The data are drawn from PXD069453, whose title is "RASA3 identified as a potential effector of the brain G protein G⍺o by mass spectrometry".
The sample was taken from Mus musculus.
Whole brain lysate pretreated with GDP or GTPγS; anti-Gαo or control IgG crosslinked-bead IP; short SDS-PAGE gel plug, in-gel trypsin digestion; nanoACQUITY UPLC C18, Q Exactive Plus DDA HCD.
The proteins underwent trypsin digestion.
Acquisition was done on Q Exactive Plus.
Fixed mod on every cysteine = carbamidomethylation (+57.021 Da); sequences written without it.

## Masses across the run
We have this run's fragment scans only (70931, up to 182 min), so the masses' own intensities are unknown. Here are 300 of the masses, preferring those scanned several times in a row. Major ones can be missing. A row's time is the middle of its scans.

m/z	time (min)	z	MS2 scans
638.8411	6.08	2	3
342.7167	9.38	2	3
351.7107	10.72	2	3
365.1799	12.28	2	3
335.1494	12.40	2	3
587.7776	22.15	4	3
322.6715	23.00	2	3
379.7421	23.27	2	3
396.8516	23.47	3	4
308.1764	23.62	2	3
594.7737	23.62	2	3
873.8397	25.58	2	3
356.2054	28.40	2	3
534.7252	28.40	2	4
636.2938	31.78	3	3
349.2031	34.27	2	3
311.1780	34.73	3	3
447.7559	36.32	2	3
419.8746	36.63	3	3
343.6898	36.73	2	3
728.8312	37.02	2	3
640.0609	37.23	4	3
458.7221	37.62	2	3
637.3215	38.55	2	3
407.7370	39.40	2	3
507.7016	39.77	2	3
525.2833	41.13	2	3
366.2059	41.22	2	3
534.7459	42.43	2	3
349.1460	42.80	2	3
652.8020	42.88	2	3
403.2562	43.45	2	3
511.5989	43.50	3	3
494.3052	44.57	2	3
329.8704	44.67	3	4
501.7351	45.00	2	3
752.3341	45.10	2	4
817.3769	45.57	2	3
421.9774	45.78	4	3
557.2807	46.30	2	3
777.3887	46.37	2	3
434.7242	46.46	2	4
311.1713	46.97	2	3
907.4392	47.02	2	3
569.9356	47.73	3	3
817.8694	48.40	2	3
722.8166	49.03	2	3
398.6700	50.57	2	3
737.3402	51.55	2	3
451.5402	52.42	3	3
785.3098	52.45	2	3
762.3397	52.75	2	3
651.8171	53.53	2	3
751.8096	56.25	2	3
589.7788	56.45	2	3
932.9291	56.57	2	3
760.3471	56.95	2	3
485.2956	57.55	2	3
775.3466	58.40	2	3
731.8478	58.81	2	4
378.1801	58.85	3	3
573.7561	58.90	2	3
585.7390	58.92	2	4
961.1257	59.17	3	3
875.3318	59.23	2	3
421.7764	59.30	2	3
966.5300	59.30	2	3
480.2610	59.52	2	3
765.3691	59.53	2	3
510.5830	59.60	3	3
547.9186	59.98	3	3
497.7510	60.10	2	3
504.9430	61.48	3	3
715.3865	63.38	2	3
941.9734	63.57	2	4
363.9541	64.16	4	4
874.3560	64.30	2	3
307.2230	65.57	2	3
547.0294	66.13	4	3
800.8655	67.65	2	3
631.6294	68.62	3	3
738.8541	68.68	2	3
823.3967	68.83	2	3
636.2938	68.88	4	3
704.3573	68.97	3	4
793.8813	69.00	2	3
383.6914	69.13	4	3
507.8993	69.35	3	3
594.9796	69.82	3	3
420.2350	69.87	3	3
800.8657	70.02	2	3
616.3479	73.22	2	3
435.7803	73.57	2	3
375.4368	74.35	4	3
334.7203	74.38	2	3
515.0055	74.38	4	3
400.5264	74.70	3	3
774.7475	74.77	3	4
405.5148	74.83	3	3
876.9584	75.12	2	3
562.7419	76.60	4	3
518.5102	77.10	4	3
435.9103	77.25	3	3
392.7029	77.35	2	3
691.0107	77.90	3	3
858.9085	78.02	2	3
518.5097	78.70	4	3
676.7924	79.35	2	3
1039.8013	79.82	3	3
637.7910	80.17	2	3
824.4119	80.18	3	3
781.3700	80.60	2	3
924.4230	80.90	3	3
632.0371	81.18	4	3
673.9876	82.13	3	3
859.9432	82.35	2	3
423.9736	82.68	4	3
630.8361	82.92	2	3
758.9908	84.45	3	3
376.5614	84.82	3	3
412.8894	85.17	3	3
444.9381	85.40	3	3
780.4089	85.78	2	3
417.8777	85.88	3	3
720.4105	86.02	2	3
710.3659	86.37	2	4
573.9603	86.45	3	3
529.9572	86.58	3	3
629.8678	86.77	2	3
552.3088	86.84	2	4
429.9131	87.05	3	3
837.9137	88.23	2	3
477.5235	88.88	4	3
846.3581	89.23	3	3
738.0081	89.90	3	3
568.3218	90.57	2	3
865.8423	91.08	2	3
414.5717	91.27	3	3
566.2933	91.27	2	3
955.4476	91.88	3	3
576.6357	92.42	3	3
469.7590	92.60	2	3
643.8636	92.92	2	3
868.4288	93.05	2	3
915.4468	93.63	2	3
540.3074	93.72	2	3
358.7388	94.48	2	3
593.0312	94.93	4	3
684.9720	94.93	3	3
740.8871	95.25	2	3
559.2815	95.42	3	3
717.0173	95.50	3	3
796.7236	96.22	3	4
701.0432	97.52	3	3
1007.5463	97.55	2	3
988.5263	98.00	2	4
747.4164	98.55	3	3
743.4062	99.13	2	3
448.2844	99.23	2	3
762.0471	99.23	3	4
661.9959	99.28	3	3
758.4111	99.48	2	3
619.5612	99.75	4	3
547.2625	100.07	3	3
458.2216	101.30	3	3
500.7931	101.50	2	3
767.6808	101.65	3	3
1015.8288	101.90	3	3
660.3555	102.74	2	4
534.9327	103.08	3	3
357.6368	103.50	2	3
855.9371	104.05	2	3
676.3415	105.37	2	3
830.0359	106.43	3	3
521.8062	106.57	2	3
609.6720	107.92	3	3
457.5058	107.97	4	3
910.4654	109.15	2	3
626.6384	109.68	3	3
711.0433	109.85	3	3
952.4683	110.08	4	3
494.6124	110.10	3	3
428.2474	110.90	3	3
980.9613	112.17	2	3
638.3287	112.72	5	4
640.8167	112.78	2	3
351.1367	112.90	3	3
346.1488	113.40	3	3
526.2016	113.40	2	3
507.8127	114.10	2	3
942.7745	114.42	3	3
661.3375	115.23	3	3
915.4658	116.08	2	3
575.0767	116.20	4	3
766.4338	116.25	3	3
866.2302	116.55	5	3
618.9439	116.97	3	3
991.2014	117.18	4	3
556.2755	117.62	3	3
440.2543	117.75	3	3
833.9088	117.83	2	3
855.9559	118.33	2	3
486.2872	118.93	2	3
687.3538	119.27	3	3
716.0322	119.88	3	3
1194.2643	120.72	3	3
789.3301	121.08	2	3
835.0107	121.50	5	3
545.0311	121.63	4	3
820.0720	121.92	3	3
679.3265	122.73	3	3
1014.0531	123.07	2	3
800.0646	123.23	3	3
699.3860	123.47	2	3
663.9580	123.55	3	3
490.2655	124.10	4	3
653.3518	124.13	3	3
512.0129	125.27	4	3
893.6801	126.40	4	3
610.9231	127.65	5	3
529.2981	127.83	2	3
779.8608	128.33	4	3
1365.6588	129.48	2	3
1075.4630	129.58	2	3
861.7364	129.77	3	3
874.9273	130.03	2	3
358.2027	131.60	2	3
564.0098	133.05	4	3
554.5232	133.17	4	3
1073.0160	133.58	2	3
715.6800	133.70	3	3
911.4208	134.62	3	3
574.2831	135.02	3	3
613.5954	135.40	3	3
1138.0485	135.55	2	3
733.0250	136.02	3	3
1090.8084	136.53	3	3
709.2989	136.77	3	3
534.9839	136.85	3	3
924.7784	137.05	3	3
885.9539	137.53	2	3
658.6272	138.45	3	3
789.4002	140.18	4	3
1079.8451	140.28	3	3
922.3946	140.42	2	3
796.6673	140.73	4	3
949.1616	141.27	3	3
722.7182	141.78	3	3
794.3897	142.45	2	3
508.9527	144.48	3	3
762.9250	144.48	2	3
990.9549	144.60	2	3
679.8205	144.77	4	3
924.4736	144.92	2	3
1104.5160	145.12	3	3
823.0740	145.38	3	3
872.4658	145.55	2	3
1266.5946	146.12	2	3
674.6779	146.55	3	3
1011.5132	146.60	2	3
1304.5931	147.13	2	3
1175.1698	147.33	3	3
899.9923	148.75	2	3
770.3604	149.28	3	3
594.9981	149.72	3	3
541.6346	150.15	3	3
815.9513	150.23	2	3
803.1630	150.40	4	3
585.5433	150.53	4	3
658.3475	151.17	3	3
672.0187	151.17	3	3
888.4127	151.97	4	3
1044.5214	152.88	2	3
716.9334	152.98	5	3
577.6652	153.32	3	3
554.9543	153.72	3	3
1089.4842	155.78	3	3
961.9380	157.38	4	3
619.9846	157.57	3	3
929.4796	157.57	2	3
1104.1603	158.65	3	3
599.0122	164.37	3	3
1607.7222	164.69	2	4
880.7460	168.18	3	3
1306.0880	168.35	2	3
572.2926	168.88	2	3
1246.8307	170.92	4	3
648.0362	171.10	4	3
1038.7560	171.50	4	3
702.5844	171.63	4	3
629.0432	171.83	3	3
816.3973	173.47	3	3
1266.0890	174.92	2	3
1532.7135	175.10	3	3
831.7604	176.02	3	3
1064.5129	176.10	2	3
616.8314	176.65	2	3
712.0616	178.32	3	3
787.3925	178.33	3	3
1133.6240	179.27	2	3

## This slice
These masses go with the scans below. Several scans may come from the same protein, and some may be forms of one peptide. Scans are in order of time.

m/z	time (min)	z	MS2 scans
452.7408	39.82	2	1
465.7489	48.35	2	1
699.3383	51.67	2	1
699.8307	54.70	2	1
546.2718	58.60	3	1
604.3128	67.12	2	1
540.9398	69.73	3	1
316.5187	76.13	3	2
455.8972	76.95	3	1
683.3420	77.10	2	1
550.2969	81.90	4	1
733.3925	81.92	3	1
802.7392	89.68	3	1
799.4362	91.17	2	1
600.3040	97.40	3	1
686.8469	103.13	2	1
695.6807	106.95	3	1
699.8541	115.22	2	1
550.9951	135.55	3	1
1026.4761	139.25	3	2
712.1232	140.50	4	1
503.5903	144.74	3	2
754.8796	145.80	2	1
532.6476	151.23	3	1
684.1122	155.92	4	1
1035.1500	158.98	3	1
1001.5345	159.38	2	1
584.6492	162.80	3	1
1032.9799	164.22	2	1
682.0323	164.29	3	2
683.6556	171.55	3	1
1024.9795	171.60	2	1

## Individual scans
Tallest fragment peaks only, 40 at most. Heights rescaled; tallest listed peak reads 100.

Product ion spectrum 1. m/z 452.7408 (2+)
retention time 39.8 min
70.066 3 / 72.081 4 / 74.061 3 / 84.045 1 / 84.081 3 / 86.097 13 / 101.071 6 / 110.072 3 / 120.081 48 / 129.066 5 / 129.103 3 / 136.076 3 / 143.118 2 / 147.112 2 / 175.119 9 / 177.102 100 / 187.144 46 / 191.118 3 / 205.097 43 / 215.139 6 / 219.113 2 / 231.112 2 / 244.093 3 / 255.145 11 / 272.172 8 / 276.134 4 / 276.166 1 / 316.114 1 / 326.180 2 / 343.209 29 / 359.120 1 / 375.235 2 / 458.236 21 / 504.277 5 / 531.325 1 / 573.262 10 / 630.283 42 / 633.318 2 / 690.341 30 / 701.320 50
Peaks accounted for:
y1 +R	175.119
y2 +T	276.166
y3 +V	375.235
y4 +E	504.277
y5 +E	633.318
y6 +G	690.341
b2 +TL	215.139
a1	74.061
a2	187.144
internal GEE	316.114
V immonium	72.081
E-H2O immonium	84.045
L/I immonium	86.097
Best match: TLGEEVTR (prob. 0.99)
Source protein: Spectrin beta chain (Sptbn2, Q68FG2)

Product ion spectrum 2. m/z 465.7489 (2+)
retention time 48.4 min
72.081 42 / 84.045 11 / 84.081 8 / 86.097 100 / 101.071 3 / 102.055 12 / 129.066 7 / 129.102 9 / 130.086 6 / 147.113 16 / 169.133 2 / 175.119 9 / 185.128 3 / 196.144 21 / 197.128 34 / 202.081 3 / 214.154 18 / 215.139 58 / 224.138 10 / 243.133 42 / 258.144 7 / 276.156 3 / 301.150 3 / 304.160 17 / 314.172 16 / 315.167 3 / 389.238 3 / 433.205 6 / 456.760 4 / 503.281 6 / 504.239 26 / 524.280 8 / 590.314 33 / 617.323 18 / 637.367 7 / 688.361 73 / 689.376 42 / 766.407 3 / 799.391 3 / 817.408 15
Peaks accounted for:
y1 +R	175.119
y2 +E	304.160
y3 +E	433.205
y4 +A	504.239
y5 +L	617.323
y6 +A	688.361
y7 +E	817.408
b2 +LE	243.133
b3 +A	314.172
y7-H2O	799.391
a2	215.139
internal AL	185.128
E-H2O immonium	84.045
L/I immonium	86.097
E immonium	102.055
Best match: LEALAEER (prob. 0.99)
Source protein: Spectrin beta chain (Sptbn2, Q68FG2)

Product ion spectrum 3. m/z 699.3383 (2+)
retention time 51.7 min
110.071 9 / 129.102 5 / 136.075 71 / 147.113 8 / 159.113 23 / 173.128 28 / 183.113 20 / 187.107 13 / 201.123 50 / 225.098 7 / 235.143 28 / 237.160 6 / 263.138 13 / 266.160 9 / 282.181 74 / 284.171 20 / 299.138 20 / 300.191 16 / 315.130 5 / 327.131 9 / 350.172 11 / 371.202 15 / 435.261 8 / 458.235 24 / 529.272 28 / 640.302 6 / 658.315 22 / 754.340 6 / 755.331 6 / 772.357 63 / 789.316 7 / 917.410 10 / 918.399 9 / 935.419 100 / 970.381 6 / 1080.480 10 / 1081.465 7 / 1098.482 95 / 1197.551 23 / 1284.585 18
Peaks accounted for:
y1 +K	147.113
y2 +H	284.171
y3 +S	371.202
y4 +S	458.235
y5 +A	529.272
y6 +E	658.315
y7 +N	772.357
y8 +Y	935.419
y9 +Y	1098.482
y10 +V	1197.551
y11 +S	1284.585
b2 +IS	201.123
b3 +V	300.191
y1-H2O	129.102
y2-H2O	266.160
y6-H2O	640.302
y7-H2O	754.340
y7-NH3	755.331
y8-H2O	917.410
y8-NH3	918.399
y9-H2O	1080.480
y9-NH3	1081.465
b2-H2O	183.113
b3-H2O	282.181
a2	173.128
internal SV-CO	159.113
internal SV	187.107
internal SH	225.098
internal VY-CO	235.143
internal VY	263.138
internal YY-CO	299.138
internal NEA	315.130
internal YY	327.131
internal SVY	350.172
H immonium	110.071
Y immonium	136.075
Best match: ISVYYNEASSHK (prob. 0.99)
Source protein: Tubulin beta-3 chain (Tubb3, Q9ERD7)

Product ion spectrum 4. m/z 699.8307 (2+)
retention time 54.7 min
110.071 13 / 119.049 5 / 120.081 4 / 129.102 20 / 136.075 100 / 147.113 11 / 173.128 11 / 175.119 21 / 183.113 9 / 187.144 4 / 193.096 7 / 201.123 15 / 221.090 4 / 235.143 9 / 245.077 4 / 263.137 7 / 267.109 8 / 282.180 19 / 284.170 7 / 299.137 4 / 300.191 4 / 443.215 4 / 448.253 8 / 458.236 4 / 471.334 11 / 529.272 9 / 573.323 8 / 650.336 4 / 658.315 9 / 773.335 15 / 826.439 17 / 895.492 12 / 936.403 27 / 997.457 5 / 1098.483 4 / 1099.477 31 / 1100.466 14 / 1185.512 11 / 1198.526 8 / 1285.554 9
Relative to scan 3, the neutral mass is about 0.98 Da heavier. Recurring here: that scan's b2, b3, y1, y2, y4, y5 and y6. Shifted by that mass: scan 3's y7 to 773.335, y8 to 936.403, y9 to 1099.477, y10 to 1198.526, y11 to 1285.554.
Peaks accounted for:
y1 +K	147.113
y2 +H	284.170
y4 +SS	458.236
y5 +A	529.272
y6 +E	658.315
y7 +N(+0.98)	773.335
y8 +Y	936.403
y9 +Y	1099.477
y10 +V	1198.526
y11 +S	1285.554
b2 +IS	201.123
b3 +V	300.191
y1-H2O	129.102
b2-H2O	183.113
b3-H2O	282.180
a2	173.128
internal VY-CO	235.143
internal N(+0.98)E	245.077
internal VY	263.137
H immonium	110.071
Y immonium	136.075
Best match: ISVYYN(+0.98)EASSHK (prob. 0.99)
Source protein: Tubulin beta-3 chain (Tubb3, Q9ERD7)

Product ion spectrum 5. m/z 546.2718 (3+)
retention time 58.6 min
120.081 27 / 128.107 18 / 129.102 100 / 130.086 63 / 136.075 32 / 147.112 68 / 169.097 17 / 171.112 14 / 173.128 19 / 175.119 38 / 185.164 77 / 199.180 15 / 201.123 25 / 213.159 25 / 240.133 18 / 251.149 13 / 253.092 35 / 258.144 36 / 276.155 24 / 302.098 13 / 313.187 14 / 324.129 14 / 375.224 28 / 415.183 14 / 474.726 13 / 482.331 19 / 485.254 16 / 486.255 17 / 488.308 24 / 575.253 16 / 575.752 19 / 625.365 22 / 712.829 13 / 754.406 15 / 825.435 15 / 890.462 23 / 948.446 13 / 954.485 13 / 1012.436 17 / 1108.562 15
Peaks accounted for:
y1 +K	147.112
y2 +E	276.155
y3 +V	375.224
y4 +L	488.308
y5 +H	625.365
y5²⁺	313.187
y6 +E	754.406
y8 +EA	954.485
y12²⁺	712.829
b2 +VL	213.159
b9	1012.436
b10²⁺ +H	575.253
y1-H2O	129.102
y1-NH3	130.086
y2-H2O	258.144
y10-CH4SO	1108.562
b9-CH4SO	948.446
a2	185.164
internal HL	251.149
internal DH	253.092
internal DHA	324.129
b10²⁺ 13C	575.752
Best match: VLDHAM(+15.99)EAEHLVEK (prob. 0.99)
Source protein: Spectrin beta chain (Sptbn2, Q68FG2)

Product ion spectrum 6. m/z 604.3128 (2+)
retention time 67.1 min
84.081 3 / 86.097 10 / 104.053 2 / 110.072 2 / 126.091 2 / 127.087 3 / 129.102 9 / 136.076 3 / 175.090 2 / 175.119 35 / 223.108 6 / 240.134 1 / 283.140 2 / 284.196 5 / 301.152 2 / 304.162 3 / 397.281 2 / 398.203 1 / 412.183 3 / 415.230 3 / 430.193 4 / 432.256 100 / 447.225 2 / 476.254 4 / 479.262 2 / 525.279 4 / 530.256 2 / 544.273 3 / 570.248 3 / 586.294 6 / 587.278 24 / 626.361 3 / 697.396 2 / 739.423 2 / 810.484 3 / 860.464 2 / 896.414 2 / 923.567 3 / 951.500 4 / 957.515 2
Peaks accounted for:
y7	860.464
y8 +P	957.515
y8²⁺	479.262
y1-H2O	129.102
a2	223.108
K-NH3 immonium	84.081
L/I immonium	86.097
H immonium	110.072
Y immonium	136.076
Best match: SYPSVNIHYK (prob. 0.60); else KQLEM(+15.99)LSGER with an M+1 precursor (prob. 0.10)
Source protein: C-Jun-amino-terminal kinase-interacting protein 3 (Mapk8ip3, Q9ESN9), if the peptide is right

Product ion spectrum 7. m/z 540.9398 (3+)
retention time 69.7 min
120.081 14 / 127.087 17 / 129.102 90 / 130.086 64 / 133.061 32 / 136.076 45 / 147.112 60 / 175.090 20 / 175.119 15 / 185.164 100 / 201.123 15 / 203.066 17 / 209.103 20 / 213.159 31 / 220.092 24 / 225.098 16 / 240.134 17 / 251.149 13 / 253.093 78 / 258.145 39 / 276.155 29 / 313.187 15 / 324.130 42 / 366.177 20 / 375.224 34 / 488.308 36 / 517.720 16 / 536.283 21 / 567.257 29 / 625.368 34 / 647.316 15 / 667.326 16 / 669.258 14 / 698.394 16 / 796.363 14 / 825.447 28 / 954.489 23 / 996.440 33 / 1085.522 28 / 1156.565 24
Against scan 5, the neutral mass is about 16.00 Da lighter. Shared peaks include that scan's b2, y1, y2, y3, y4, y5, y5²⁺ and y8. Shifted by that mass, divided by the ion's charge: that scan's b9 to 996.440, b10²⁺ to 567.257.
Peaks accounted for:
y1 +K	147.112
y2 +E	276.155
y3 +V	375.224
y4 +L	488.308
y5 +H	625.368
y5²⁺	313.187
y7 +AE	825.447
y8 +E	954.489
y9 +M	1085.522
y10 +A	1156.565
y11²⁺ +H	647.316
b2 +VL	213.159
b5 +DHA	536.283
b6 +M	667.326
b7 +E	796.363
b9 +AE	996.440
b10²⁺ +H	567.257
y1-H2O	129.102
y1-NH3	130.086
y2-H2O	258.145
a2	185.164
internal HA	209.103
internal DH-CO	225.098
internal HL	251.149
internal DH	253.093
internal DHA	324.130
internal LDH	366.177
Best match: VLDHAMEAEHLVEK (prob. 0.99)
Source protein: Spectrin beta chain (Sptbn2, Q68FG2)

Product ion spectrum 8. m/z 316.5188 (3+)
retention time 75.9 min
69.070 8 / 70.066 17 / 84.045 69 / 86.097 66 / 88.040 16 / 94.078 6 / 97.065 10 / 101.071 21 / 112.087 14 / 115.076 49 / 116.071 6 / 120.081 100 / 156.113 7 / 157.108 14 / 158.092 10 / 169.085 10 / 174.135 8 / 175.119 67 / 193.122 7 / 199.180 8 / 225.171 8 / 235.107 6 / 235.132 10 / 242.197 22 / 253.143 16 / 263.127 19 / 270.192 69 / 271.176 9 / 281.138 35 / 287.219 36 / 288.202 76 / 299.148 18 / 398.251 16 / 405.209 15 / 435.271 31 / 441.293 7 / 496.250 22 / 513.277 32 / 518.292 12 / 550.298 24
Peaks accounted for:
y1 +R	175.119
y2 +L	288.202
y3 +F	435.271
y4 +D	550.298
b2 +RL	270.192
b3 +Q	398.251
b4 +D	513.277
y1-H2O	157.108
y1-NH3	158.092
y2-NH3	271.176
b4-NH3	496.250
a2	242.197
Q-NH3 immonium	84.045
L/I immonium	86.097
D immonium	88.040
Q immonium	101.071
R-NH3 immonium	112.087
F immonium	120.081
Best match: RLQDFLR (prob. 0.98)
Source protein: Spectrin beta chain (Sptbn2, Q68FG2)

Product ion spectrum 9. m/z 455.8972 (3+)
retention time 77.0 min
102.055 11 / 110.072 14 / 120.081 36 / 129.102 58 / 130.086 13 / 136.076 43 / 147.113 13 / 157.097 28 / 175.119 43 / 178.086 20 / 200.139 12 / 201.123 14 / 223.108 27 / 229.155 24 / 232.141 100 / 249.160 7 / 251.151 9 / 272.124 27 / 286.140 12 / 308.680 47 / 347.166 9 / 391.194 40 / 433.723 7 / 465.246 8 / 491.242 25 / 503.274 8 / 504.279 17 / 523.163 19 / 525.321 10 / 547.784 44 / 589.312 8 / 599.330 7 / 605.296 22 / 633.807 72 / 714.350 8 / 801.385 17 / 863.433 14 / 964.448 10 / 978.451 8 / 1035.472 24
Peaks accounted for:
y1 +R	175.119
y2 +G	232.141
y3 +D	347.166
y4 +R	503.274
y5²⁺ +L	308.680
y8²⁺ +YSD	491.242
y9²⁺ +L	547.784
y10²⁺ +D	605.296
y11²⁺ +G	633.807
b2 +VG	157.097
b3 +D	272.124
y5-NH3	599.330
y6-NH3	714.350
y7-NH3	801.385
y8-NH3	964.448
a2	129.102
internal GDL	286.140
Y immonium	136.076
Best match: VGDLYSDLRDGR (prob. 0.99)
Source protein: Spectrin beta chain (Sptbn2, Q68FG2)

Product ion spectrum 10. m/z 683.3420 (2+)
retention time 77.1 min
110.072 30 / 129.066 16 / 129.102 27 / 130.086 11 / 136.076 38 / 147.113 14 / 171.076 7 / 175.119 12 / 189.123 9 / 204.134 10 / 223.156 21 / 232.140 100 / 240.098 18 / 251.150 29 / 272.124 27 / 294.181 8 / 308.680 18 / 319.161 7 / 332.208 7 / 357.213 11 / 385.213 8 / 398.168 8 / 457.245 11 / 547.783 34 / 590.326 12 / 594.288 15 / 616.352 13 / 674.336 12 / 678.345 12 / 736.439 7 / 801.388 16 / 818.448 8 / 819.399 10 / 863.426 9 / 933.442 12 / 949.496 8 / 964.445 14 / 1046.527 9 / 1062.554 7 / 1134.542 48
Same neutral mass as scan 9, at another charge and at about the same time. Recurring here: that scan's b3, y1, y2 and y9²⁺.
Peaks accounted for:
y1 +R	175.119
y2 +G	232.140
y5 +LRD	616.352
y9²⁺	547.783
b3 +VGD	272.124
b10	1134.542
y7-NH3	801.388
y8-NH3	964.445
a2	129.102
precursor-H2O²⁺	674.336
Y immonium	136.076
Best match: VGDLYSDLRDGR (prob. 0.99)
Source protein: Spectrin beta chain (Sptbn2, Q68FG2)

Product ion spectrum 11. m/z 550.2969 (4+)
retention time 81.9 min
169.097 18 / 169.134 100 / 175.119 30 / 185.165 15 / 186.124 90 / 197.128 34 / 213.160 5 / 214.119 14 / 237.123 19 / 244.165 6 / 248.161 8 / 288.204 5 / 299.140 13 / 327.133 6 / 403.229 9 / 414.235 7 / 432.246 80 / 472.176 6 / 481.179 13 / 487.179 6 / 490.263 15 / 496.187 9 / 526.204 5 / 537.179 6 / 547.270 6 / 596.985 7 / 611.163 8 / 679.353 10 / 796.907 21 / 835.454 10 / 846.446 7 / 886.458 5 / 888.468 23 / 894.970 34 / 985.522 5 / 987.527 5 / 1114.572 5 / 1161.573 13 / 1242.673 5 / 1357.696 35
Peaks accounted for:
y2 +TK	248.161
y4 +PS	432.246
y5 +D	547.270
y13²⁺	796.907
y14²⁺ +V	846.446
y15²⁺ +P	894.970
y15³⁺	596.985
b2 +NV	214.119
y4-H2O	414.235
y8-NH3	886.458
b5-NH3	490.263
a2	186.124
internal VP-CO	169.134
internal LV-CO	185.165
internal VP	197.128
internal LV	213.160
Best match: NVPVPVYCRPLVEKDPSTK (prob. 0.90)
Source protein: C-Jun-amino-terminal kinase-interacting protein 3 (Mapk8ip3, Q9ESN9)

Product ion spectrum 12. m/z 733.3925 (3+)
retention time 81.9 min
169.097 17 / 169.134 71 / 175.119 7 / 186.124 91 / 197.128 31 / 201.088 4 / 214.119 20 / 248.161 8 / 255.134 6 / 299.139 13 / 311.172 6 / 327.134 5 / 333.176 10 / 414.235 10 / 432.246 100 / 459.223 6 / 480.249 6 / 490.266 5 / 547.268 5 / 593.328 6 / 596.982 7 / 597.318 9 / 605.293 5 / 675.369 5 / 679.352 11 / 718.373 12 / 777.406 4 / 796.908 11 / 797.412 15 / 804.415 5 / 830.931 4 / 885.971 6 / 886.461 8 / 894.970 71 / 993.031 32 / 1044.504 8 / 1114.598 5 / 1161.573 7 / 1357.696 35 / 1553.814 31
The same neutral mass as scan 11, in a different charge state and at about the same time. Recurring here: scan 11's b2, y2, y4, y5, y13²⁺ and y15²⁺.
Peaks accounted for:
y2 +TK	248.161
y4 +PS	432.246
y5 +D	547.268
y6 +K	675.369
y7 +E	804.415
y13²⁺	796.908
y15²⁺ +PV	894.970
y17²⁺ +PV	993.031
b2 +NV	214.119
b3 +P	311.172
y4-H2O	414.235
y15-H2O²⁺	885.971
b5-NH3	490.266
a2	186.124
internal VP-CO	169.134
internal VP	197.128
y13²⁺ 13C	797.412
Best match: NVPVPVYCRPLVEKDPSTK (prob. 0.99)
Source protein: C-Jun-amino-terminal kinase-interacting protein 3 (Mapk8ip3, Q9ESN9)

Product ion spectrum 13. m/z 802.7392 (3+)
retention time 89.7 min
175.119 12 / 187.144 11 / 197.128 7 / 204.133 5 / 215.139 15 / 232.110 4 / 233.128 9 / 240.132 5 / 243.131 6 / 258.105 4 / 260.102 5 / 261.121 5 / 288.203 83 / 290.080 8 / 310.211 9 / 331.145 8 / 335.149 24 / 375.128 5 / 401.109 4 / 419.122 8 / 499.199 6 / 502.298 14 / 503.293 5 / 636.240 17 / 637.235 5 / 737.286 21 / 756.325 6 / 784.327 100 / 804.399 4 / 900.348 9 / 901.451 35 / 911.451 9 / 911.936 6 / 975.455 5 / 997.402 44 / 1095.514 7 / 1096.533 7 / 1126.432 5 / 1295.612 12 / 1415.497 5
Peaks accounted for:
y1 +R	175.119
y8	804.399
y9 +P	901.451
y11 +GH	1095.514
y13 +AE	1295.612
y18²⁺	911.451
y19²⁺ +Q	975.455
y21²⁺ +LE	1096.533
b2 +LT	215.139
b2-H2O	197.128
b3-H2O	310.211
a2	187.144
Best match: LTLEQGQQ(+0.98)LVAEGHPGANQASTR (prob. 0.40); else LTLEQGQ(+0.98)QLVAEGHPGANQASTR (prob. 0.40); else LTLEQ(+0.98)GQQLVAEGHPGANQASTR (prob. 0.05)
Source protein: Spectrin beta chain (Sptbn2, Q68FG2)

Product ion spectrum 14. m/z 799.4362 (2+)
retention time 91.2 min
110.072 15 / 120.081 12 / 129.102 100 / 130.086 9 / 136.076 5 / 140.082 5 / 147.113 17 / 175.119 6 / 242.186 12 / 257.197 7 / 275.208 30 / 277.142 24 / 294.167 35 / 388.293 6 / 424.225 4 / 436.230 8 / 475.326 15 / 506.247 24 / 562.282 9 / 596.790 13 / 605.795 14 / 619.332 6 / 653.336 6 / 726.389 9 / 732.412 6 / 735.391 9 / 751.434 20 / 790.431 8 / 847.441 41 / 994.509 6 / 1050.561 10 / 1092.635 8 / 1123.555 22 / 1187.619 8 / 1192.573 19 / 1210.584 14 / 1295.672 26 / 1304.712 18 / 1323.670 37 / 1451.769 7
Peaks accounted for:
y1 +K	147.113
y2 +K	275.208
y3 +L	388.293
y4 +S	475.326
y6 +FE	751.434
y9 +LLD	1092.635
y11 +PD	1304.712
b2 +HR	294.167
b4 +PD	506.247
b5 +L	619.332
b6 +L	732.412
b7 +D	847.441
b7²⁺	424.225
b8 +F	994.509
b9 +E	1123.555
b9²⁺	562.282
b10 +S	1210.584
b10²⁺	605.795
b11 +L	1323.670
b12 +K	1451.769
b12²⁺	726.389
y1-H2O	129.102
y1-NH3	130.086
y2-H2O	257.197
b2-NH3	277.142
b10-H2O	1192.573
b10-H2O²⁺	596.790
b11-H2O²⁺	653.336
a11	1295.672
precursor-H2O²⁺	790.431
internal LK	242.186
H immonium	110.072
F immonium	120.081
Best match: HRPDLLDFESLKK (prob. 0.99)
Source protein: Spectrin beta chain (Sptbn2, Q68FG2)

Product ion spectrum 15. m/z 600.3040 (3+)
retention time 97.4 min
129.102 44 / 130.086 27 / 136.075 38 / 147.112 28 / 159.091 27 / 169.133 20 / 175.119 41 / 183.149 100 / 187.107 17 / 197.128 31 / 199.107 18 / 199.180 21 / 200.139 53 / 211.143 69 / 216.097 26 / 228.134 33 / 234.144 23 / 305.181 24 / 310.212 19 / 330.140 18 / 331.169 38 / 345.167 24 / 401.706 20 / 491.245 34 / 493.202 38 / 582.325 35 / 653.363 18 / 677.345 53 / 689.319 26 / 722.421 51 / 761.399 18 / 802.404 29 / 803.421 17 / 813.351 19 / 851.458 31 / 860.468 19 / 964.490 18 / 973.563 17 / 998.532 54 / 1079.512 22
Peaks accounted for:
y1 +K	147.112
y2 +S	234.144
y3 +A	305.181
y5 +AD	491.245
y7 +SV	677.345
y10 +STV	964.490
y11 +D	1079.512
b2 +(+26.02)-LA	211.143
y1-H2O	129.102
y1-NH3	130.086
a2	183.149
W immonium	159.091
Best match: (+26.02)-LAWVSHDSTVSVADASK (prob. 0.85)
Source protein: Actin-related protein 2/3 complex subunit 1A (Arpc1a, Q9R0Q6)

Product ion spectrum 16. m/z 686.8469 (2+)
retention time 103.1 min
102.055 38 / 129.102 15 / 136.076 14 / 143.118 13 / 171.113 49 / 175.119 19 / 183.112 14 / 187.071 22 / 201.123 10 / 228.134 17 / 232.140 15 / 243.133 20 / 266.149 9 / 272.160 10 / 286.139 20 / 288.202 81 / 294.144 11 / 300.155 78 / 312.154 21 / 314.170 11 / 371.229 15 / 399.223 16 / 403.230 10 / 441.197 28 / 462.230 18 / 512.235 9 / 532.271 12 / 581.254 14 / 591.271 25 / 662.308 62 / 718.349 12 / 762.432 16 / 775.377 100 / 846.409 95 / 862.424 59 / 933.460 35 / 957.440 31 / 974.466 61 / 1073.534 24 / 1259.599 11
Peaks accounted for:
y1 +R	175.119
y2 +L	288.202
y3 +D	403.230
y4 +E	532.271
y5 +W	718.349
y6 +G	775.377
y7 +A	846.409
y8 +Q	974.466
y9 +V	1073.534
y11 +GE	1259.599
b2 +LG	171.113
b3 +E	300.155
b4 +V	399.223
y8-NH3	957.440
a2	143.118
a3	272.160
a4	371.229
internal GE	187.071
internal VQ	228.134
internal GEV	286.139
E immonium	102.055
Best match: LGEVQAGWEDLR (prob. 0.99)
Source protein: Spectrin beta chain (Sptbn2, Q68FG2)

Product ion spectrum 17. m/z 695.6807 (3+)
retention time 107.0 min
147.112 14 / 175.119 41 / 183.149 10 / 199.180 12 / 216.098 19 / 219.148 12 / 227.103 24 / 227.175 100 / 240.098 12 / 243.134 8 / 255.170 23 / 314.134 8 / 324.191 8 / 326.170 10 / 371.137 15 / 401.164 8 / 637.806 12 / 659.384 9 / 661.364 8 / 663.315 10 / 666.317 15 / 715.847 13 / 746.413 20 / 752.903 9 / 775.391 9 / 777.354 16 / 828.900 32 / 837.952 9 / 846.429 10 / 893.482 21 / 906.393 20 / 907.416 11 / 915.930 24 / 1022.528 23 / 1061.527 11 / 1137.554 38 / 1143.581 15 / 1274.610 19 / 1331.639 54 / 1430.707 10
Peaks accounted for:
y1 +R	175.119
y6	659.384
y7 +S	746.413
y8 +F	893.482
y9 +E	1022.528
y10 +D	1137.554
y11 +H	1274.610
y11²⁺	637.806
y12 +G	1331.639
y12²⁺	666.317
y13 +V	1430.707
y13²⁺	715.847
y15²⁺ +PE	828.900
y17²⁺ +SS	915.930
b2 +(+42.01)-LV	255.170
y17-NH3²⁺	907.416
b3-H2O	324.191
a2	227.175
internal PE	227.103
internal SPE	314.134
internal PEV	326.170
internal SSPE	401.164
Best match: (+42.01)-LVSSPEVGHDEFSTQALAR (prob. 0.75)
Source protein: Spectrin beta chain (Sptbn2, Q68FG2), if the peptide is right

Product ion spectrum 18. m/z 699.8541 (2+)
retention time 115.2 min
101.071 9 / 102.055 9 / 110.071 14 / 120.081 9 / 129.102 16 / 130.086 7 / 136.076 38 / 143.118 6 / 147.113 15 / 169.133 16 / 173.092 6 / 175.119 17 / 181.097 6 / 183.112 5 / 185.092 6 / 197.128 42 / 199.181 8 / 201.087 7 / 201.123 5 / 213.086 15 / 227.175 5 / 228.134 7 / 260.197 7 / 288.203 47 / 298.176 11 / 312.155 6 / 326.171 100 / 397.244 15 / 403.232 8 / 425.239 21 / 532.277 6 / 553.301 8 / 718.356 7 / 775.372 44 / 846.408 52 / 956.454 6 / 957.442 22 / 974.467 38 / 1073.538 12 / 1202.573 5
Relative to scan 16, this peptide measures about 26.01 Da heavier. The peaks in common include that scan's y2, y3, y4, y5, y6, y7, y8 and y9. Moved by the same mass: that scan's b2 to 197.128, b3 to 326.171, b4 to 425.239.
Peaks accounted for:
y1 +R	175.119
y2 +L	288.203
y3 +D	403.232
y4 +E	532.277
y5 +W	718.356
y6 +G	775.372
y7 +A	846.408
y8 +Q	974.467
y9 +V	1073.538
y10 +E	1202.573
b2 +(+26.02)-LG	197.128
b3 +E	326.171
b4 +V	425.239
b5 +Q	553.301
y8-H2O	956.454
y8-NH3	957.442
a2	169.133
a3	298.176
a4	397.244
internal VQ	228.134
Q immonium	101.071
E immonium	102.055
Best match: (+26.02)-LGEVQAGWEDLR (prob. 0.85)
Source protein: Spectrin beta chain (Sptbn2, Q68FG2)

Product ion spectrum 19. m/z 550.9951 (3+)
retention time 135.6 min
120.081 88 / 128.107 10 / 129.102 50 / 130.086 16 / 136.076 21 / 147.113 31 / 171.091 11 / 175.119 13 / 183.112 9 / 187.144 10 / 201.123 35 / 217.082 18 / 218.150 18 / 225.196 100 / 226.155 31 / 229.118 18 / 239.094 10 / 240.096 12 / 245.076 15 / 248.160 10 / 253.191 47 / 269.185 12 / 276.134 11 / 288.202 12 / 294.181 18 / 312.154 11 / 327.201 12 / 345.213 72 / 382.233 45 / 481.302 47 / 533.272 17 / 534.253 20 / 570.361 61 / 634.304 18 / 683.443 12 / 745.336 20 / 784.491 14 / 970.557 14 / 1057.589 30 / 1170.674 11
Peaks accounted for:
y1 +K	147.113
y2 +T	248.160
y3 +P	345.213
y5 +PK	570.361
y6 +L	683.443
y7 +T	784.491
y9 +GE	970.557
y10 +S	1057.589
y11 +L	1170.674
b2 +(+26.02)-LL	253.191
b3 +E	382.233
b4 +V	481.302
y1-H2O	129.102
y1-NH3	130.086
y3-H2O	327.201
a2	225.196
internal LS-H2O	183.112
internal LS	201.123
internal PK	226.155
internal EV	229.118
Best match: (+26.02)-LLEVLSGETLPKPTK (prob. 0.90)
Source protein: Spectrin beta chain (Sptbn2, Q68FG2)

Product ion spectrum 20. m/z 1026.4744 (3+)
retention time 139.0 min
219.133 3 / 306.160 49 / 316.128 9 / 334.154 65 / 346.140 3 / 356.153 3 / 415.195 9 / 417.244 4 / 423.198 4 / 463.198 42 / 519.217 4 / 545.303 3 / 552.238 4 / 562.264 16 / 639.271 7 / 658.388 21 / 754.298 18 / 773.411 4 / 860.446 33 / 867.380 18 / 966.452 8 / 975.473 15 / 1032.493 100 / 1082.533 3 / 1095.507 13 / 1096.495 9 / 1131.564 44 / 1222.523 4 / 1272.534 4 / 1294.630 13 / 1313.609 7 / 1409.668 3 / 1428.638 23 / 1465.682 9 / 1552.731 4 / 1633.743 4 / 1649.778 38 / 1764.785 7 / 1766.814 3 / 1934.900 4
Peaks accounted for:
y3 +LER	417.244
y4 +Q	545.303
y5 +L	658.388
y6 +D	773.411
y7 +S	860.446
y8 +D	975.473
y9 +G	1032.493
y10 +V	1131.564
y11 +Y	1294.630
y13 +GN	1465.682
y14 +S	1552.731
y15 +P	1649.778
y16 +D	1764.785
y18 +GI	1934.900
b2 +FW	334.154
b3 +E	463.198
b4 +V	562.264
b11	1313.609
b12 +D	1428.638
a2	306.160
internal WE	316.128
internal PSGN	356.153
internal WEV	415.195
internal HGID	423.198
internal PSGNY	519.217
Best match: FWEVISDEHGIDPSGNYVGDSDLQLER (prob. 0.99)
Source protein: Tubulin beta-3 chain (Tubb3, Q9ERD7)

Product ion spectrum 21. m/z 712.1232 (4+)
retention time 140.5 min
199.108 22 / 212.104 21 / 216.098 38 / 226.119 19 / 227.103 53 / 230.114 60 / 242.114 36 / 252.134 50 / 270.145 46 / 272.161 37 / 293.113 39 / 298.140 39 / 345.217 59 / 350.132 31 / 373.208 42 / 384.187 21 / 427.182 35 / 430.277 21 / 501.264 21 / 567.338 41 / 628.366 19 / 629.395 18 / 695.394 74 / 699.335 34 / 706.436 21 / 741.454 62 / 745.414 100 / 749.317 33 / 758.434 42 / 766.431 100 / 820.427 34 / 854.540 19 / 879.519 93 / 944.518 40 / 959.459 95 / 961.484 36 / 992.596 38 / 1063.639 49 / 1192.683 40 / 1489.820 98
Peaks accounted for:
y4	430.277
y5 +H	567.338
y6 +Q	695.394
y7 +A	766.431
y8 +L	879.519
y9 +L	992.596
y10 +A	1063.639
y11 +E	1192.683
y14 +PEA	1489.820
y14²⁺	745.414
b2 +TQ	230.114
b5 +TAV	501.264
b2-H2O	212.104
b4-H2O	384.187
internal PE-CO	199.108
internal GPA	226.119
internal PE	227.103
internal PAT-H2O	252.134
internal PAT	270.145
internal TAV	272.161
internal PEA	298.140
internal PEAE	427.182
Best match: TQTAVASEEGPATLPEAEALLAQHAALR (prob. 0.90)
Source protein: Spectrin beta chain (Sptbn2, Q68FG2)

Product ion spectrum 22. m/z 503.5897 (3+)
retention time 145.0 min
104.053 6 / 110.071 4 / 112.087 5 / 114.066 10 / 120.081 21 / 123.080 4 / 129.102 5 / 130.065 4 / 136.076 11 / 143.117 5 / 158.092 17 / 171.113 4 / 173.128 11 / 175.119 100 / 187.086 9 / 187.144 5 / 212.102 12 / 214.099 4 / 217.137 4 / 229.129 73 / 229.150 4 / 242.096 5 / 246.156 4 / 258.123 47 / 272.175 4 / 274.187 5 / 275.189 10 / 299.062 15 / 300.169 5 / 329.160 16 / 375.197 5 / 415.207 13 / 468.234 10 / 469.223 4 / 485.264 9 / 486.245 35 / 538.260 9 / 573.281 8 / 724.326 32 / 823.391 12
Peaks accounted for:
y1 +R	175.119
y3 +AE	375.197
y4 +Y	538.260
y6 +GE	724.326
y7 +V	823.391
b5	573.281
y1-NH3	158.092
M immonium	104.053
R-NH3 immonium	112.087
Y immonium	136.076
Best match: AAMIWIVGEYAER (prob. 0.99)
Source protein: AP-2 complex subunit beta (Ap2b1, Q9DBG3) (or a close relative)

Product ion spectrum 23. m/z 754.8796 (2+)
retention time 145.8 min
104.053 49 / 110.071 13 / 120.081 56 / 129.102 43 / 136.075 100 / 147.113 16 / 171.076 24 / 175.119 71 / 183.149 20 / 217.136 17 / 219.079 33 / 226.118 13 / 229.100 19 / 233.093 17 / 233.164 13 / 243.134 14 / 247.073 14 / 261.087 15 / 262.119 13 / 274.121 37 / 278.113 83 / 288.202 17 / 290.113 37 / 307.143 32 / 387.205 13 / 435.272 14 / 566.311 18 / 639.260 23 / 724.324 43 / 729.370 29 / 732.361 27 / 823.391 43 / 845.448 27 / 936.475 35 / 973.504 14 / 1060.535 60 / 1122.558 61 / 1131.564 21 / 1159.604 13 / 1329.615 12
Same neutral mass as scan 22, in a different charge state. Recurring here: that scan's y1, y6 and y7.
Peaks accounted for:
y1 +R	175.119
y6	724.324
y7 +V	823.391
y8 +I	936.475
y9 +W	1122.558
b3 +AAM	274.121
b4 +I	387.205
M immonium	104.053
Y immonium	136.075
Best match: AAMIWIVGEYAER (prob. 0.99)
Source protein: AP-2 complex subunit beta (Ap2b1, Q9DBG3) (or a close relative)

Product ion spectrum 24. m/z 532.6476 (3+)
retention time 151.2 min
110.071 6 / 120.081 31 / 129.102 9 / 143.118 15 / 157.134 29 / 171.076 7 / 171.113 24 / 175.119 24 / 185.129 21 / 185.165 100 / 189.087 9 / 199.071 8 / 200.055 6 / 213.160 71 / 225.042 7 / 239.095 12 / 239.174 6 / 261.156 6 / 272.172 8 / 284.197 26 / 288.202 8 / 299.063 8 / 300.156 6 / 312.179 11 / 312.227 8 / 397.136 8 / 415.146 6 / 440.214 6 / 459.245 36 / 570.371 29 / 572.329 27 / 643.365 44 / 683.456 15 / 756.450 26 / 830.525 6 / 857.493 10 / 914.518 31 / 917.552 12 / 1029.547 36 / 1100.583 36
Peaks accounted for:
y1 +R	175.119
y2 +H	312.179
y3 +F	459.245
y4 +I	572.329
y5 +A	643.365
y6 +L	756.450
y7 +T	857.493
y8 +G	914.518
y9 +D	1029.547
y10 +A	1100.583
b2 +VL	213.160
b3 +V	312.227
a2	185.165
internal VA-CO	143.118
internal AL-CO	157.134
internal VA	171.113
internal AL	185.129
internal LVA	284.197
internal LAD	300.156
H immonium	110.071
F immonium	120.081
Best match: VLVALADGTLAIFHR (prob. 0.99)
Source protein: C-Jun-amino-terminal kinase-interacting protein 3 (Mapk8ip3, Q9ESN9) (or a close relative)

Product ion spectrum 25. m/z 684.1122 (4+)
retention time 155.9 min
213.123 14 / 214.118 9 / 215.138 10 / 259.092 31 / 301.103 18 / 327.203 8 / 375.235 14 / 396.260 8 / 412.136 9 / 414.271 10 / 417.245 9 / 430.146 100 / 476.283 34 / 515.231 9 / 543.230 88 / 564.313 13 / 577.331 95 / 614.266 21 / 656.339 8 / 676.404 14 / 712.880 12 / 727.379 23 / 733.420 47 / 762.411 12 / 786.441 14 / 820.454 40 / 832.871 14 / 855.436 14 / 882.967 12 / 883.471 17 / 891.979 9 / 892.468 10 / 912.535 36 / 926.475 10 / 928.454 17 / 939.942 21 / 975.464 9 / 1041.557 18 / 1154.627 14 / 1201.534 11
Peaks accounted for:
y3 +SLR	375.235
y4 +T	476.283
y5 +T	577.331
y6 +V	676.404
y7 +G	733.420
y8 +S	820.454
b4	414.271
b12²⁺	656.339
b13²⁺ +L	712.880
b14²⁺ +V	762.411
b17²⁺ +SAT	891.979
b4-H2O	396.260
b17-H2O²⁺	882.967
b17-H2O²⁺ 13C	883.471
Best match: KLATPTYGDLNHLVSATMSGVTTSLR (prob. 0.90)
Source protein: Tubulin beta-3 chain (Tubb3, Q9ERD7)

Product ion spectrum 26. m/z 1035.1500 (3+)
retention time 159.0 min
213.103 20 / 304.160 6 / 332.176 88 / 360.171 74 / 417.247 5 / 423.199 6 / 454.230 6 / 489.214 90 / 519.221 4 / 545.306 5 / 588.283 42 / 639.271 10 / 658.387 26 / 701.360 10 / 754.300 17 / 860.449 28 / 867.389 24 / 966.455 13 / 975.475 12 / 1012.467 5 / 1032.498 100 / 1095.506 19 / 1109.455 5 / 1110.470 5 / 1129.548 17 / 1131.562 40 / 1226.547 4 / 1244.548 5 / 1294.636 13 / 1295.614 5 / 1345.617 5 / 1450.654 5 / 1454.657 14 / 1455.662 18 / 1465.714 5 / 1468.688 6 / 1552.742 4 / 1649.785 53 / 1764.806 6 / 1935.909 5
Relative to scan 20, the neutral mass is about 26.03 Da heavier. Recurring here: that scan's y7, y8, y9, y10, y11, y14, y15 and y16. Shifted by that mass: scan 20's b2 to 360.171, b3 to 489.214, b4 to 588.283, b12 to 1454.657.
Peaks accounted for:
y2 +ER	304.160
y3 +L	417.247
y4 +Q	545.306
y5 +L	658.387
y7 +SD	860.449
y8 +D	975.475
y9 +G	1032.498
y10 +V	1131.562
y11 +Y	1294.636
y13 +GN	1465.714
y14 +S	1552.742
y15 +P	1649.785
y16 +D	1764.806
b2 +(+26.02)-FW	360.171
b3 +E	489.214
b4 +V	588.283
b5 +I	701.360
b10	1226.547
b12 +ID	1454.657
a2	332.176
internal HGID	423.199
internal PSGNY	519.221
b12 13C	1455.662
Best match: (+26.02)-FWEVISDEHGIDPSGNYVGDSDLQLER (prob. 0.90)
Source protein: Tubulin beta-3 chain (Tubb3, Q9ERD7)

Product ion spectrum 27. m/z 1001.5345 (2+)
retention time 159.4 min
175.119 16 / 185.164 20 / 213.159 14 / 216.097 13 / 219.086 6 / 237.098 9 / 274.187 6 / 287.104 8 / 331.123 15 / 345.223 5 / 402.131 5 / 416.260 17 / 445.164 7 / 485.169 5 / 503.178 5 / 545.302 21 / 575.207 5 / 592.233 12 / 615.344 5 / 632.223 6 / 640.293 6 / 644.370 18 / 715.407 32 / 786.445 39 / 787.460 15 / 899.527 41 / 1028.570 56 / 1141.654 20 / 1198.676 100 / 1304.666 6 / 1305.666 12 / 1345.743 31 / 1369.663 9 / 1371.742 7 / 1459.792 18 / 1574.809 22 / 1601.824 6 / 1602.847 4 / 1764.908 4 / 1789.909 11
Peaks accounted for:
y1 +R	175.119
y2 +V	274.187
y3 +A	345.223
y4 +A	416.260
y5 +E	545.302
y6 +V	644.370
y7 +A	715.407
y8 +A	786.445
y9 +L	899.527
y10 +E	1028.570
y11 +L	1141.654
y12 +G	1198.676
y13 +F	1345.743
y14 +N	1459.792
y15 +D	1574.809
y17 +SQ	1789.909
b2 +LV	213.159
b6-NH3	640.293
a2	185.164
internal SQ	216.097
internal SQD	331.123
internal SQDN	445.164
Best match: LVSQDNFGLELAAVEAAVR (prob. 0.99)
Source protein: Spectrin beta chain (Sptbn2, Q68FG2)

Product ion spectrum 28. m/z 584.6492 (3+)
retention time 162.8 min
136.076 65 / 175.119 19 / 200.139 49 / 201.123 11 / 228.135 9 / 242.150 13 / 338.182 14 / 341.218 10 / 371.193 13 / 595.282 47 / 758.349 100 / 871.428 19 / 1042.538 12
Peaks accounted for:
y1 +R	175.119
y2 +Y	338.182
y4 +QE	595.282
y5 +Y	758.349
y6 +L	871.428
b2 +NL	228.135
b3 +I	341.218
a2	200.139
internal QI	242.150
internal IEQ	371.193
Y immonium	136.076
Best match: NLIEQIGLLYQEYR (prob. 0.99)
Source protein: Isoform 2 of Ephexin-1 (Ngef, Q8CHT1-2) (or a close relative)

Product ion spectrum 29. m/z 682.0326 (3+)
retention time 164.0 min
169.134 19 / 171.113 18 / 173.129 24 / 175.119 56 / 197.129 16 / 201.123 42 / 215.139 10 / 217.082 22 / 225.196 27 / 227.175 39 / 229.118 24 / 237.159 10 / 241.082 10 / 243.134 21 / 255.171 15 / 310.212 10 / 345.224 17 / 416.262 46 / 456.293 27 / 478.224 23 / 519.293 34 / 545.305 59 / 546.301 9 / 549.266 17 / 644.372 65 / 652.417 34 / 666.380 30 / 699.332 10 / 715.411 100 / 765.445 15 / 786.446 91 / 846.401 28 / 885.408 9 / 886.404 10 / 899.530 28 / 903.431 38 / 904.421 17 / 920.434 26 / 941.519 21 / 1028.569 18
Relative to scan 27, this peptide measures about 42.02 Da heavier. Shared peaks include scan 27's y3, y4, y5, y6, y7, y8, y9 and y10.
Peaks accounted for:
y1 +R	175.119
y3 +AV	345.224
y4 +A	416.262
y5 +E	545.305
y6 +V	644.372
y7 +A	715.411
y8 +A	786.446
y9 +L	899.530
y10 +E	1028.569
b2 +(+42.01)-LV	255.171
b6	699.332
b7 +F	846.401
b8 +G	903.431
b2-H2O	237.159
b8-H2O	885.408
b8-NH3	886.404
a2	227.175
internal GL	171.113
internal VE-CO	201.123
internal LE-CO	215.139
internal VE	229.118
internal LE	243.134
Best match: (+42.01)-LVSQDNFGLELAAVEAAVR (prob. 0.80)
Source protein: Spectrin beta chain (Sptbn2, Q68FG2), if the peptide is right

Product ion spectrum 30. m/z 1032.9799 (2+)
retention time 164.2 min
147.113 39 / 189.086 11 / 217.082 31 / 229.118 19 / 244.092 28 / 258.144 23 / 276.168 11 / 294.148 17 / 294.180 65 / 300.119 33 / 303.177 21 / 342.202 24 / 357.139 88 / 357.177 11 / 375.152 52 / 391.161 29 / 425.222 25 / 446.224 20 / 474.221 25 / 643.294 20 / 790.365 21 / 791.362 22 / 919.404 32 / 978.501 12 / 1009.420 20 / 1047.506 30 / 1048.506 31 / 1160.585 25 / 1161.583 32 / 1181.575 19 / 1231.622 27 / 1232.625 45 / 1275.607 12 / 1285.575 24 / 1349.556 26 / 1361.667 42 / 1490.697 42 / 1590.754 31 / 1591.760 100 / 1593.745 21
Peaks accounted for:
y1 +K	147.113
y2 +M(+15.99)	294.148
y10	1349.556
Best match: VFQDLLYLM(+15.99)DWMAEM(+15.99)K (prob. 0.35); else VFQDLLYLMDWM(+15.99)AEM(+15.99)K (prob. 0.20)
Source protein: Spectrin beta chain (Sptbn2, Q68FG2), if the peptide is right

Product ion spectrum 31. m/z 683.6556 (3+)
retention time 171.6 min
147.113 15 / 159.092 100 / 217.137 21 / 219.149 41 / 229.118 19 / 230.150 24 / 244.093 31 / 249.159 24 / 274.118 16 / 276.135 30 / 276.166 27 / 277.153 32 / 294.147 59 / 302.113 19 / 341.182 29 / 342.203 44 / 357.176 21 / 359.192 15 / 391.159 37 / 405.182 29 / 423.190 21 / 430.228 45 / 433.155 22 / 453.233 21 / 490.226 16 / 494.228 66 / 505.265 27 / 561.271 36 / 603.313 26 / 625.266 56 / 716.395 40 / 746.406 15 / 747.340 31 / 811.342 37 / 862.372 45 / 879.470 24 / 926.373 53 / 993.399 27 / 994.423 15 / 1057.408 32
Peaks accounted for:
y1 +K	147.113
y2 +M(+15.99)	294.147
y3 +E	423.190
y4 +A	494.228
y5 +M	625.266
y6 +W	811.342
y7 +D	926.373
y8 +M	1057.408
b4	490.226
b5 +L	603.313
b6 +L	716.395
b7 +Y	879.470
y2-CH4SO	230.150
y2-H2O	276.135
y3-CH4SO	359.192
y3-H2O	405.182
y4-CH4SO	430.228
y5-CH4SO	561.271
y7-CH4SO	862.372
a2	219.149
internal DL	229.118
internal QD	244.093
internal LY-CO	249.159
internal DW-CO	274.118
internal LY	277.153
internal DW	302.113
internal DLL	342.203
internal QDL	357.176
internal FQD	391.159
internal MDW	433.155
internal DLLY	505.265
W immonium	159.092
Best match: VFQDLLYLMDWMAEM(+15.99)K (prob. 0.99)
Source protein: Spectrin beta chain (Sptbn2, Q68FG2)

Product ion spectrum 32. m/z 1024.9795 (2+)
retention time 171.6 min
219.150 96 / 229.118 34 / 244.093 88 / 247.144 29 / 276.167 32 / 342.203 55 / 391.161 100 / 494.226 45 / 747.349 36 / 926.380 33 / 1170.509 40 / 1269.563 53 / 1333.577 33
Peaks accounted for:
y4	494.226
y7 +DWM	926.380
y9 +LM	1170.509
y10 +Y	1333.577
b2 +VF	247.144
y6-CH4SO	747.349
y10-CH4SO	1269.563
a2	219.150
internal DL	229.118
internal QD	244.093
internal DLL	342.203
internal FQD	391.161
Best match: VFQDLLYLMDWMAEM(+15.99)K (prob. 0.85); else VFQDLLYLMDWM(+15.99)AEMK (prob. 0.05)
Source protein: Spectrin beta chain (Sptbn2, Q68FG2)

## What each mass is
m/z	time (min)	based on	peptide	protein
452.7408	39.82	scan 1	TLGEEVTR	Sptbn2
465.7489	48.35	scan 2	LEALAEER	Sptbn2
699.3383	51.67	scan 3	ISVYYNEASSHK	Tubb3
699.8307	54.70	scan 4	ISVYYN(+0.98)EASSHK	Tubb3
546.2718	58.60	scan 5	VLDHAM(+15.99)EAEHLVEK	Sptbn2
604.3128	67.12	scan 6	SYPSVNIHYK (uncertain)	Mapk8ip3, if the peptide is right
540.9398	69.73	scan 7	VLDHAMEAEHLVEK	Sptbn2
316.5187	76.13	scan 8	RLQDFLR	Sptbn2
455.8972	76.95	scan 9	VGDLYSDLRDGR	Sptbn2
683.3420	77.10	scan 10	VGDLYSDLRDGR	Sptbn2
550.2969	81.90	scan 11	NVPVPVYCRPLVEKDPSTK	Mapk8ip3
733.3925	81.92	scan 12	NVPVPVYCRPLVEKDPSTK	Mapk8ip3
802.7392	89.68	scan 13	LTLEQGQQ(+0.98)LVAEGHPGANQASTR (site uncertain)	Sptbn2
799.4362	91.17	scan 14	HRPDLLDFESLKK	Sptbn2
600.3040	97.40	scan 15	(+26.02)-LAWVSHDSTVSVADASK	Arpc1a
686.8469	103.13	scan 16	LGEVQAGWEDLR	Sptbn2
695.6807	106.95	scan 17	(+42.01)-LVSSPEVGHDEFSTQALAR (uncertain)	Sptbn2, if the peptide is right
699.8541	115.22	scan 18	(+26.02)-LGEVQAGWEDLR	Sptbn2
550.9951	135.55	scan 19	(+26.02)-LLEVLSGETLPKPTK	Sptbn2
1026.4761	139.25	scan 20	FWEVISDEHGIDPSGNYVGDSDLQLER	Tubb3
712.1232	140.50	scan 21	TQTAVASEEGPATLPEAEALLAQHAALR	Sptbn2
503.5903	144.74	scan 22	AAMIWIVGEYAER	Ap2b1 (or a close relative)
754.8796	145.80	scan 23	AAMIWIVGEYAER	Ap2b1 (or a close relative)
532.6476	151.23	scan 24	VLVALADGTLAIFHR	Mapk8ip3 (or a close relative)
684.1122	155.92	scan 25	KLATPTYGDLNHLVSATMSGVTTSLR	Tubb3
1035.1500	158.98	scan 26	(+26.02)-FWEVISDEHGIDPSGNYVGDSDLQLER	Tubb3
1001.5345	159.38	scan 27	LVSQDNFGLELAAVEAAVR	Sptbn2
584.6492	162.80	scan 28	NLIEQIGLLYQEYR	Ngef (or a close relative)
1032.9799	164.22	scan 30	VFQDLLYLM(+15.99)DWMAEM(+15.99)K (only a guess)	Sptbn2, if the peptide is right
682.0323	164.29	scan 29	(+42.01)-LVSQDNFGLELAAVEAAVR (uncertain)	Sptbn2, if the peptide is right
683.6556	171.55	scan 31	VFQDLLYLMDWMAEM(+15.99)K	Sptbn2
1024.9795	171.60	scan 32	VFQDLLYLMDWMAEM(+15.99)K (site uncertain)	Sptbn2

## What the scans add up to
- Scans 1, 2, 5, 7, 8, 9, 10, 13, 14, 16, 18, 19, 21, 27, 31 and 32: 12 peptides of Spectrin beta chain (Sptbn2, Q68FG2). These scans cover residues 78-89, 94-108, 218-230, 296-309, 447-465, 536-551, 699-721, 732-739, 1040-1051, 1066-1072, 1084-1111 and 1126-1133 of its 2388 residues. Scans 17, 29 and 30 may belong here too.
- Scans 3, 4, 20, 25 and 26: 3 peptides of Tubulin beta-3 chain (Tubb3, Q9ERD7). These scans cover residues 20-58 and 216-241 of its 450 residues.
- Scans 11, 12 and 24: 2 peptides of C-Jun-amino-terminal kinase-interacting protein 3 (Mapk8ip3, Q9ESN9). These scans cover residues 689-707 and 1013-1027 of its 1337 residues. 1 of the peptides could also come from a close relative. Scan 6 may belong here too.